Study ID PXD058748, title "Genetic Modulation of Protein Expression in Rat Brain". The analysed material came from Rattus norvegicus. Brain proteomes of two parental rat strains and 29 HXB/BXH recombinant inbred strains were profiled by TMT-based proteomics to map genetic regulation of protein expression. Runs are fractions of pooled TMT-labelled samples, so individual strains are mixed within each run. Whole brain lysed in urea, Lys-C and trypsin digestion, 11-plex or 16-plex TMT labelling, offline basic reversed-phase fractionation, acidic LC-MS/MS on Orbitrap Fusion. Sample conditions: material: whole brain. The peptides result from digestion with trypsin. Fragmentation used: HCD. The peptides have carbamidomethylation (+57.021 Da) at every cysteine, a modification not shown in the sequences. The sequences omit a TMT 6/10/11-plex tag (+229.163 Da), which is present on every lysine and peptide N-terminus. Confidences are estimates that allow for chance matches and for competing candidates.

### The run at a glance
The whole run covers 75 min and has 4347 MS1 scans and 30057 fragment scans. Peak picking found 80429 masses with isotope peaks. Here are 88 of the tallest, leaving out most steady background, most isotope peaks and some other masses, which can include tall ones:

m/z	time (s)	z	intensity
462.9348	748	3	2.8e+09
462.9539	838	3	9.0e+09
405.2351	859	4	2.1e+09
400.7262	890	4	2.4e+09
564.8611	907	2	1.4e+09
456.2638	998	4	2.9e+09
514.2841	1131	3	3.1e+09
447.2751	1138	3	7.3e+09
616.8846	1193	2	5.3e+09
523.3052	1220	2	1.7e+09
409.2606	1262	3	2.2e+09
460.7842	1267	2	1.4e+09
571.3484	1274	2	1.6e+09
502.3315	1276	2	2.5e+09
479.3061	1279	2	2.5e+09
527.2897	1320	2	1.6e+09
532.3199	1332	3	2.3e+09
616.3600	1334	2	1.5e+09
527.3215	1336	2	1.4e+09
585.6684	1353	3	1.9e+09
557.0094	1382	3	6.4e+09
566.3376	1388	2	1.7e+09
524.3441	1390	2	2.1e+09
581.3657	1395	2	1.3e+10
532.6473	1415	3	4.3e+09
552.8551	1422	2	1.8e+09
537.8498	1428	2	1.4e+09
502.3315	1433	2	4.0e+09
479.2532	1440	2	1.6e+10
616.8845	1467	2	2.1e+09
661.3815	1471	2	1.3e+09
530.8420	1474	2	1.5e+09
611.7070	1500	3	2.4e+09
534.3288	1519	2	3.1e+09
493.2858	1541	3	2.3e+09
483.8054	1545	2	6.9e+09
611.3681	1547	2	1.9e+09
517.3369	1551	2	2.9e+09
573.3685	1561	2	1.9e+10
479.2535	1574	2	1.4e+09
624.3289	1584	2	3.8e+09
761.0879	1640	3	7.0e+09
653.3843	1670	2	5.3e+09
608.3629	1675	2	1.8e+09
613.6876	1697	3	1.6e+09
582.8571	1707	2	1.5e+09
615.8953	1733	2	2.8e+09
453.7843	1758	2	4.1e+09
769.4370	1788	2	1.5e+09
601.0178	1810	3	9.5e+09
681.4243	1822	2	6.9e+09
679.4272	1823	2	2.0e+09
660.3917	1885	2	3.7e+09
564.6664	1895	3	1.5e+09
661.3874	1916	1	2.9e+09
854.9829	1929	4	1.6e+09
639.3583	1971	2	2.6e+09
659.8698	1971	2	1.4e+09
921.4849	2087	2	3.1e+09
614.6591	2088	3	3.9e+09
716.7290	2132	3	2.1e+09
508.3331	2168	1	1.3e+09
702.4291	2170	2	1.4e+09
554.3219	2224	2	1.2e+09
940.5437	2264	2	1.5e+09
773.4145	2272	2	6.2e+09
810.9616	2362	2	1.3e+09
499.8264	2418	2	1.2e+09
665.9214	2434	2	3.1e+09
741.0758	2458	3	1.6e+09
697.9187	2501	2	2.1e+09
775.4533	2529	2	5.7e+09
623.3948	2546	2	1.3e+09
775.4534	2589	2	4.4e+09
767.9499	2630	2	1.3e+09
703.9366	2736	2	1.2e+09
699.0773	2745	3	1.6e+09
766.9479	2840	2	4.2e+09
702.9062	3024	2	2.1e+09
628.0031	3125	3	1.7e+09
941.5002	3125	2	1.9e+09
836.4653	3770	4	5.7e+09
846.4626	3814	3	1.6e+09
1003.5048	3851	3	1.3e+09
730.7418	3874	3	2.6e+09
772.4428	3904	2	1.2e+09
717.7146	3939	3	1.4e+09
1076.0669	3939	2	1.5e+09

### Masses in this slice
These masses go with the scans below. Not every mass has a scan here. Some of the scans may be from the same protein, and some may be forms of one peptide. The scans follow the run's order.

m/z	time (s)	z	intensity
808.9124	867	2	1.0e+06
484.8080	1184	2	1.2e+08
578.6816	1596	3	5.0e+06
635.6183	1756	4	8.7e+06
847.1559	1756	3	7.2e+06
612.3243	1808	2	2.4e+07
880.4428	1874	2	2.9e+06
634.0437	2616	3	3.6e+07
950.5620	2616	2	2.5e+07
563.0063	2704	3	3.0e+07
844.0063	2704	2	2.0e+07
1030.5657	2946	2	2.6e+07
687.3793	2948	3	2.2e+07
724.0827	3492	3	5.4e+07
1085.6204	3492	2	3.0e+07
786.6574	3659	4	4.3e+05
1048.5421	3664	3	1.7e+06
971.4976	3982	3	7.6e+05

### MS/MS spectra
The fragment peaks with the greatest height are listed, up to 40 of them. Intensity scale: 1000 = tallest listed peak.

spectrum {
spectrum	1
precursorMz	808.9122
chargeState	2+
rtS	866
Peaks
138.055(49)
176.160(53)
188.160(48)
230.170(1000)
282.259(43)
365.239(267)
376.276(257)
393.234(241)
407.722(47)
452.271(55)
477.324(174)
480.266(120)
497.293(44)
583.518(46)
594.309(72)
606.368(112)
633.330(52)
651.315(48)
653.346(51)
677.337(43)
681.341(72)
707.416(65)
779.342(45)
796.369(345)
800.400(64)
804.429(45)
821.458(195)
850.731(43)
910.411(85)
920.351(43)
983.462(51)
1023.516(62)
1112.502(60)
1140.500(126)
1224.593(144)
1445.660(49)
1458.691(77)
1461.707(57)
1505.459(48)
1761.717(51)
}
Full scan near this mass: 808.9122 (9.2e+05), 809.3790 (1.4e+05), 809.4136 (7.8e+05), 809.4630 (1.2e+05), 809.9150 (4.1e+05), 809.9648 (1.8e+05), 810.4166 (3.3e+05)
Peptide: YSNSDNTETK
Confidence: 0.99
Next best: n/a
Marked peaks:
230.170  intact tag
365.239  a(1)
376.276  y(1)
393.234  b(1)
452.271  a(2)
477.324  y(2)
480.266  b(2)
594.309  b(3)
606.368  y(3)
653.346  a(4)
681.341  b(4)
707.416  y(4)
779.342  b(5)-NH3
796.369  b(5)
800.400  p-NH3 2+
804.429  y(5)-NH3
821.458  y(5)
910.411  b(6)
1023.516  y(7)
1112.502  a(8)
1140.500  b(8)
1224.593  y(9)

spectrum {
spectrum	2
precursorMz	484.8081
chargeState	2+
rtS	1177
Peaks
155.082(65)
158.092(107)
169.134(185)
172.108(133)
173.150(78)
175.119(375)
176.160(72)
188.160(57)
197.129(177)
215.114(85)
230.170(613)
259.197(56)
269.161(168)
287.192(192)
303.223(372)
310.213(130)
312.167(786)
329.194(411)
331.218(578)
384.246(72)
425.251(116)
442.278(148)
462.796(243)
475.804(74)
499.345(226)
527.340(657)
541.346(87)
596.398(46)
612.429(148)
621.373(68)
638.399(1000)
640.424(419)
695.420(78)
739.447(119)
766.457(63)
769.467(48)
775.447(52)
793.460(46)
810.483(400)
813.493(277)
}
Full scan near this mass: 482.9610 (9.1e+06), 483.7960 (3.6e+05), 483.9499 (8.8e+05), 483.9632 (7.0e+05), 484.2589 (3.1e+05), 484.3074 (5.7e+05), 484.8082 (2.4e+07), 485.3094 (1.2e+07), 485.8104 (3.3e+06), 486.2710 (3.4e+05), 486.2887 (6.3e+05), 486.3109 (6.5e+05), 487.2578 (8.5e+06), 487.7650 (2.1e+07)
Peptide: TPVLPGR
Confidence: 0.99
Next best: n/a
Marked peaks:
155.082  int. PG
158.092  y(1)-NH3
169.134  int. PV-CO
175.119  y(1)
197.129  int. PV
215.114  y(2)-NH3
230.170  intact tag
303.223  a(1)
310.213  int. PVL
312.167  y(3)-NH3
329.194  y(3)
331.218  b(1)
425.251  y(4)-NH3
442.278  y(4)
475.804  p-H2O 2+
499.345  a(3)
527.340  b(3)
541.346  y(5)
612.429  a(4)
621.373  y(6)-NH3
638.399  y(6)
640.424  b(4)

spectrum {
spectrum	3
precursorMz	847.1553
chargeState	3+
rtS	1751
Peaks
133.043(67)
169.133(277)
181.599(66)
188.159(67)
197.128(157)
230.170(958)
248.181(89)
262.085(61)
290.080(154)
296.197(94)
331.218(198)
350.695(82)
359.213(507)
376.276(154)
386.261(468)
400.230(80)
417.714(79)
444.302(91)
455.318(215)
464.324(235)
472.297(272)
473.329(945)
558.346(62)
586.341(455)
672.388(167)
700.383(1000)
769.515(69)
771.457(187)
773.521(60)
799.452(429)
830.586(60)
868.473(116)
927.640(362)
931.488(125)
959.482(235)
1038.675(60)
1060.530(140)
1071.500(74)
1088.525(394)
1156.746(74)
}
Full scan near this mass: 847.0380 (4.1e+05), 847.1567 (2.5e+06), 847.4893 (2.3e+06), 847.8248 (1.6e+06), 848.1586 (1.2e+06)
Peptide: ELNNVCEPVVTQPKPK
Confidence: 0.99
Next best: n/a
Marked peaks:
133.043  imm(C(cam))
169.133  int. PV-CO
197.128  int. PV
230.170  intact tag
262.085  int. CE-CO
290.080  int. CE
296.197  int. PVV
331.218  a(1)
359.213  b(1)
376.276  y(1)
444.302  a(2)
455.318  y(2)-H2O
464.324  y(4) 2+
472.297  b(2)
473.329  y(2)
558.346  a(3)
586.341  b(3)
672.388  a(4)
700.383  b(4)
771.457  a(5)
799.452  b(5)
830.586  y(3)
927.640  y(4)
931.488  a(6)
959.482  b(6)
1038.675  y(5)-NH3
1060.530  a(7)
1071.500  b(7)-NH3
1088.525  b(7)
1156.746  y(6)

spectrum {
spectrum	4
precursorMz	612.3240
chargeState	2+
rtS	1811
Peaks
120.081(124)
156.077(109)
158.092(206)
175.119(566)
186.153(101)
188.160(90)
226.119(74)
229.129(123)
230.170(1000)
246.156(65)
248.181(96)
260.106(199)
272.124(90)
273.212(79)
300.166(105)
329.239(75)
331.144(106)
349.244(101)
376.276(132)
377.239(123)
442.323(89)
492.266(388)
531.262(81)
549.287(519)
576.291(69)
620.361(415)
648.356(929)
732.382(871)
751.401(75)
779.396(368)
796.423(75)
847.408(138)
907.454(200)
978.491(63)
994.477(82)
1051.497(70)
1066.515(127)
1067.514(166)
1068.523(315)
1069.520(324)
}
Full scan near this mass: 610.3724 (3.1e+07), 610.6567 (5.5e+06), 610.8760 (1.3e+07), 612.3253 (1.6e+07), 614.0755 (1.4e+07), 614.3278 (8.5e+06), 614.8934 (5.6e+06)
Peptide: FDGVMQAAR
Confidence: 0.99
Next best: n/a
Marked peaks:
120.081  imm(F)
158.092  y(1)-NH3
175.119  y(1)
229.129  y(2)-NH3
230.170  intact tag
246.156  y(2)
260.106  int. MQ
272.124  int. DGV
300.166  y(3)-NH3
331.144  int. MQA
349.244  a(1)
377.239  b(1)
492.266  b(2)
549.287  b(3)
576.291  y(5)
620.361  a(4)
648.356  b(4)
732.382  y(7)
751.401  a(5)
779.396  b(5)
847.408  y(8)
907.454  b(6)
978.491  b(7)

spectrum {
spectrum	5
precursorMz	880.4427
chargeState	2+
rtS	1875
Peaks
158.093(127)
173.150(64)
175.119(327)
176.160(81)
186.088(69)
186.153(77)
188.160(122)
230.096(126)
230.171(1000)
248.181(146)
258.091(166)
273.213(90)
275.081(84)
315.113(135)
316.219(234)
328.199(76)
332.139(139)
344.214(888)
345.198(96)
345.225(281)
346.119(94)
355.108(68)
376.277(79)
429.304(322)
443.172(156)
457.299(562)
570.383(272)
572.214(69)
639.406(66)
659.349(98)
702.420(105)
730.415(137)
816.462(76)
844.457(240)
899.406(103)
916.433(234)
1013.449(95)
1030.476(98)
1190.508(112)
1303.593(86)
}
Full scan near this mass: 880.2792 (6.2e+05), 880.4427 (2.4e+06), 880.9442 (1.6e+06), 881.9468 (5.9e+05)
Peptide: NLLCNPCGQEGLR
Confidence: 0.99
Next best: n/a
Marked peaks:
158.093  y(1)-NH3
175.119  y(1)
186.088  int. GQ
230.096  int. PC-CO
230.171  intact tag
258.091  int. PC
275.081  int. CN
315.113  int. PCG
316.219  a(1)
328.199  y(3)-NH3
344.214  b(1)
345.225  y(3)
346.119  int. CGQ
429.304  a(2)
443.172  int. PCGQ
457.299  b(2)
570.383  b(3)
572.214  int. PCGQE
659.349  y(6)
702.420  a(4)
730.415  b(4)
816.462  a(5)
844.457  b(5)
899.406  y(8)-NH3
916.433  y(8)
1013.449  y(9)-NH3
1030.476  y(9)
1190.508  y(10)
1303.593  y(11)

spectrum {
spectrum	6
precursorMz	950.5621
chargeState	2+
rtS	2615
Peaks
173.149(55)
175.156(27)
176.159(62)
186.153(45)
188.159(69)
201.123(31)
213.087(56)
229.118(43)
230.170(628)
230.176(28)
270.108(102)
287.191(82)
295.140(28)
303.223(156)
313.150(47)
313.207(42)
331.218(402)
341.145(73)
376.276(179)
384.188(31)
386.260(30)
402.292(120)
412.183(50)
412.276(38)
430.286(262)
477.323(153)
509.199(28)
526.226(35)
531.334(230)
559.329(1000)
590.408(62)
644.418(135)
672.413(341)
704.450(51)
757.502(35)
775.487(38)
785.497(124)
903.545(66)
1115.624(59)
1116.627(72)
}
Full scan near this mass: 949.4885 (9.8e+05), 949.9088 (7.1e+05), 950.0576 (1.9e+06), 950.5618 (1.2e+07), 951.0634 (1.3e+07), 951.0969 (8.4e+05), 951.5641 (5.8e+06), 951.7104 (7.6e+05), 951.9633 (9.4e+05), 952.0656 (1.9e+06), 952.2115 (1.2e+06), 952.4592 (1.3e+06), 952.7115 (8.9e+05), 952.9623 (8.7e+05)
Peptide: TVELLPDGAANLTK
Confidence: 0.99
Next best: n/a
Marked peaks:
201.123  int. VE-CO
213.087  int. PD
229.118  int. VE
230.170  intact tag
270.108  int. PDG
303.223  a(1)
331.218  b(1)
341.145  int. PDGA
376.276  y(1)
402.292  a(2)
412.183  int. PDGAA
412.276  b(2)-H2O
430.286  b(2)
477.323  y(2)
526.226  int. PDGAAN
531.334  a(3)
559.329  b(3)
590.408  y(3)
644.418  a(4)
672.413  b(4)
704.450  y(4)
757.502  a(5)
775.487  y(5)
785.497  b(5)
903.545  y(7)
1115.624  y(9)
1116.627  y(9) 13C

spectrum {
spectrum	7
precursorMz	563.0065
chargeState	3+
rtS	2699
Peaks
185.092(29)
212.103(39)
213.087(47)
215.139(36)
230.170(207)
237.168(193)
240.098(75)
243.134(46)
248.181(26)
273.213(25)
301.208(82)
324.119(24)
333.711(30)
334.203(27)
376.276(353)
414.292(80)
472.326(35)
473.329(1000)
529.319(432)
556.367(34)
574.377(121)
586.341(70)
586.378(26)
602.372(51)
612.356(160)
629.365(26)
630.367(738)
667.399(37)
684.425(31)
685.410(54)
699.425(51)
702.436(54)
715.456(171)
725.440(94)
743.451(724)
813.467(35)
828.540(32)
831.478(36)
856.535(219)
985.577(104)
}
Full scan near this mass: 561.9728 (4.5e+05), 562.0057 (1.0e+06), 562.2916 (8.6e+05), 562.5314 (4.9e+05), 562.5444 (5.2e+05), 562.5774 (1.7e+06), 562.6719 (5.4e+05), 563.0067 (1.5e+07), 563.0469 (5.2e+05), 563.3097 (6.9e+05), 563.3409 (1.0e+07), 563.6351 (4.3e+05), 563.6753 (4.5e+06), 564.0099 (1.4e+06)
Peptide: ALDTLLEQTPK
Confidence: 0.99
Next best: n/a
Marked peaks:
215.139  int. TL
230.170  intact tag
237.168  y(2) 2+
243.134  int. LE
273.213  a(1)
301.208  b(1)
376.276  y(1)
414.292  b(2)
473.329  y(2)
529.319  b(3)
556.367  y(3)-H2O
574.377  y(3)
602.372  a(4)
612.356  b(4)-H2O
630.367  b(4)
684.425  y(4)-H2O
685.410  y(4)-NH3
702.436  y(4)
715.456  a(5)
725.440  b(5)-H2O
743.451  b(5)
813.467  y(5)-H2O
828.540  a(6)
831.478  y(5)
856.535  b(6)
985.577  b(7)

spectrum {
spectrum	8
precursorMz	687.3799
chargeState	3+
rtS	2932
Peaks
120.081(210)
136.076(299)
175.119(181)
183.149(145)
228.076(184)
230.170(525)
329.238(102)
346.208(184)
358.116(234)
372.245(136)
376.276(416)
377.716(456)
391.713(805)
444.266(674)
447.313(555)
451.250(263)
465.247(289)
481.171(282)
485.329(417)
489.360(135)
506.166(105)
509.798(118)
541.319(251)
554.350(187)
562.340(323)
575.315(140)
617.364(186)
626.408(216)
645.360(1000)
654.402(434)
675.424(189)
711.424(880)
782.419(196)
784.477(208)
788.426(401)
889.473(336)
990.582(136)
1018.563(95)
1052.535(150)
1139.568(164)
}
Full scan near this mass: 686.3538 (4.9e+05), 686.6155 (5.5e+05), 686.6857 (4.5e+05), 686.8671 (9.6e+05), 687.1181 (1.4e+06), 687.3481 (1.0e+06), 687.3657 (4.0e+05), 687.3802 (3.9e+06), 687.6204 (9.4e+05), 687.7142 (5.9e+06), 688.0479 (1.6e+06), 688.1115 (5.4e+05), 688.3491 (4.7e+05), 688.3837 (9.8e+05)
Peptide: VDPIGPLSYTGGVSELAR
Confidence: 0.99
Next best: n/a
Marked peaks:
136.076  imm(Y)
175.119  y(1)
230.170  intact tag
329.238  b(1)
444.266  b(2)
541.319  b(3)
575.315  y(5)
626.408  a(4)
654.402  b(4)
711.424  b(5)
788.426  y(8)
889.473  y(9)
990.582  b(8)-H2O
1052.535  y(10)
1139.568  y(11)

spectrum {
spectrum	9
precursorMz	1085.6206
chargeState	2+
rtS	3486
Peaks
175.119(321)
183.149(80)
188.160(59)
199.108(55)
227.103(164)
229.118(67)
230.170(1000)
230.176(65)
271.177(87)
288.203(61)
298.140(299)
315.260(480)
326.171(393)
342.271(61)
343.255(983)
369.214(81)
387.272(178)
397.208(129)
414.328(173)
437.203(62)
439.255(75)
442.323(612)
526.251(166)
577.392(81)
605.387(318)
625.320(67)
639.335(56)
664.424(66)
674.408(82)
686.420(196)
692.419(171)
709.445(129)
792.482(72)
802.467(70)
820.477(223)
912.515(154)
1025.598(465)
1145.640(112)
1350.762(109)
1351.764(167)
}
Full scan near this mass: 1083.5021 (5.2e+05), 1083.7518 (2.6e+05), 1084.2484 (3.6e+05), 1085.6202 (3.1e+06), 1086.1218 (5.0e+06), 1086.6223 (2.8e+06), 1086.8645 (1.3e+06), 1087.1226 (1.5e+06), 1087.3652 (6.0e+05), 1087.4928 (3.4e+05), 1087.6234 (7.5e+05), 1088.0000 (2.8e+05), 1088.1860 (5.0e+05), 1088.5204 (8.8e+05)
Peptide: LVYSQPLDLPEAVEVIR
Confidence: 0.99
Next best: n/a
Marked peaks:
175.119  y(1)
199.108  int. PE-CO
227.103  int. PE
229.118  int. LD
230.170  intact tag
271.177  y(2)-NH3
288.203  y(2)
298.140  int. PEA
315.260  a(1)
326.171  int. PLD
343.255  b(1)
387.272  y(3)
397.208  int. PEAV
414.328  a(2)
439.255  int. PLDL
442.323  b(2)
526.251  int. PEAVE
577.392  a(3)
605.387  b(3)
625.320  int. PEAVEV
664.424  a(4)
674.408  b(4)-H2O
686.420  y(6)
692.419  b(4)
792.482  a(5)
802.467  b(5)-H2O
820.477  b(5)
912.515  y(8)
1025.598  y(9)
1145.640  b(8)
1350.762  y(12)
1351.764  y(12) 13C

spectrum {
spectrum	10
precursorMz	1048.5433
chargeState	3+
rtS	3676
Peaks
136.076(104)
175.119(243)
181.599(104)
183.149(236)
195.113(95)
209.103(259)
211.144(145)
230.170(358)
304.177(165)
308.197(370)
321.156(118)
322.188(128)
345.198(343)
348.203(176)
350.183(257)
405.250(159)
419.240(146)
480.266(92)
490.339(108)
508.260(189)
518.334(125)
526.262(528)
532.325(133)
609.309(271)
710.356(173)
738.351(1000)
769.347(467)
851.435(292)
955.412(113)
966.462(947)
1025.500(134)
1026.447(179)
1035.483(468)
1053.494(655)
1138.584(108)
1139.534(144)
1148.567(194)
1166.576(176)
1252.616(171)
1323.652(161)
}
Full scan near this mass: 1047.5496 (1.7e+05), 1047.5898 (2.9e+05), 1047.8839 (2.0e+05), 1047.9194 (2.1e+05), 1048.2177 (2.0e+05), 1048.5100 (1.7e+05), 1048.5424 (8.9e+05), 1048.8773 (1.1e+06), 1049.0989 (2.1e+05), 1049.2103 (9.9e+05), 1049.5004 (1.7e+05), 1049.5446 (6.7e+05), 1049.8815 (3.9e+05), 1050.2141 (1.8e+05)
Peptide: DYTEIDSIPPLPLHALLAADQDTSYR
Confidence: 0.99
Next best: n/a
Marked peaks:
136.076  imm(Y)
175.119  y(1)
183.149  int. IP-CO
195.113  int. PP
209.103  int. HA
211.144  int. IP
230.170  intact tag
308.197  int. IPP
321.156  y(2)-NH3
322.188  int. LHA
345.198  b(1)
348.203  int. PLH
405.250  int. PPLP
419.240  int. PLHA
480.266  a(2)
508.260  b(2)
518.334  int. PPLPL
526.262  y(4)
532.325  int. PLHAL
609.309  b(3)
710.356  a(4)
738.351  b(4)
769.347  y(6)
851.435  b(5)
955.412  y(8)
966.462  b(6)
1025.500  a(7)
1026.447  y(9)
1035.483  b(7)-H2O
1053.494  b(7)
1138.584  y(21)-NH3 2+
1139.534  y(10)
1148.567  b(8)-H2O
1166.576  b(8)
1252.616  y(11)
1323.652  y(12)

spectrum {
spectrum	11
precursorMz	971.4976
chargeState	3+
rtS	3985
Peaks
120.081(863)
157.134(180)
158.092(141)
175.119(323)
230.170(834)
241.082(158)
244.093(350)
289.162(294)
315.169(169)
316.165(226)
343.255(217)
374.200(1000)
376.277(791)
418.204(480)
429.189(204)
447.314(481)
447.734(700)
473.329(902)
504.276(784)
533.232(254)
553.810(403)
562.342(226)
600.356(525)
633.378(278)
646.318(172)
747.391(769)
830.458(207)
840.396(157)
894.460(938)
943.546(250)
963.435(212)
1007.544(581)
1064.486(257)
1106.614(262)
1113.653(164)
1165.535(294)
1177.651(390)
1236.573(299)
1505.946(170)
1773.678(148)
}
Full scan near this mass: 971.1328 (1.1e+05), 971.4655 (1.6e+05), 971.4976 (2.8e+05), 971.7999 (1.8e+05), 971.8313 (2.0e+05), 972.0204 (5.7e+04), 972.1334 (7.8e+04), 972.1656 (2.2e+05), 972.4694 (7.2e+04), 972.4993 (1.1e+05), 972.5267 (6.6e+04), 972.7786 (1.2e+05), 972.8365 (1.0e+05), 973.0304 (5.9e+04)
Peptide: LEQM[Oxidation]FLVALADTVATTSTELDENR
Confidence: 0.99
Next best: n/a
Marked peaks:
120.081  imm(F)
158.092  y(1)-NH3
175.119  y(1)
230.170  intact tag
244.093  int. EN
289.162  y(2)
343.255  b(1)
418.204  y(3)
533.232  y(4)
600.356  b(3)
646.318  y(5)
747.391  b(4)
830.458  b(5)-CH4SO
894.460  b(5)
943.546  b(6)-CH4SO
963.435  y(8)
1007.544  b(6)
1064.486  y(9)
1106.614  b(7)
1113.653  b(8)-CH4SO
1165.535  y(10)
1177.651  b(8)
1236.573  y(11)

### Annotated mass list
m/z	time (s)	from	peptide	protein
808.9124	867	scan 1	YSNSDNTETK	Gpr158
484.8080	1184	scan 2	TPVLPGR	Gpr158
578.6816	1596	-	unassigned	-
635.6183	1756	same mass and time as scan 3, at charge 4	ELNNVCEPVVTQPKPK	Hsph1
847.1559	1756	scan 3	ELNNVCEPVVTQPKPK	Hsph1
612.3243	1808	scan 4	FDGVMQAAR	Hmgcl
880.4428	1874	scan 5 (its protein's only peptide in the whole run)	NLLCNPCGQEGLR	F-box protein 27 (A0ABK0LC94) (rests on one peptide)
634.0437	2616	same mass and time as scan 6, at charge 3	TVELLPDGAANLTK	Ccdc22
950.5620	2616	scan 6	TVELLPDGAANLTK	Ccdc22
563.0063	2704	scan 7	ALDTLLEQTPK	Dmxl2
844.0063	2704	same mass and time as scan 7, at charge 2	ALDTLLEQTPK	Dmxl2
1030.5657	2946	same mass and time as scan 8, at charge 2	VDPIGPLSYTGGVSELAR	Dmxl2
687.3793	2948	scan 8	VDPIGPLSYTGGVSELAR	Dmxl2
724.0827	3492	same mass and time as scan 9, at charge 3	LVYSQPLDLPEAVEVIR	Dmxl2
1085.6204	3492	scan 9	LVYSQPLDLPEAVEVIR	Dmxl2
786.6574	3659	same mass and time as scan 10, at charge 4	DYTEIDSIPPLPLHALLAADQDTSYR	Dmxl2
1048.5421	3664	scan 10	DYTEIDSIPPLPLHALLAADQDTSYR	Dmxl2
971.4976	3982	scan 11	LEQM[Oxidation]FLVALADTVATTSTELDENR	Dmxl2

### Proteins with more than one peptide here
- Scans 1 and 2: 2 peptides of G protein-coupled receptor 158 (Gpr158, A0A0A0MY13). These scans cover residues 966-975 and 1113-1119 of its 1227 residues.
- Scans 7, 8, 9, 10 and 11: 5 peptides of Dmx-like 2 (Dmxl2, F1M3W5). These scans cover residues 730-747, 978-994, 1420-1445, 1530-1553 and 1812-1822 of its 3056 residues.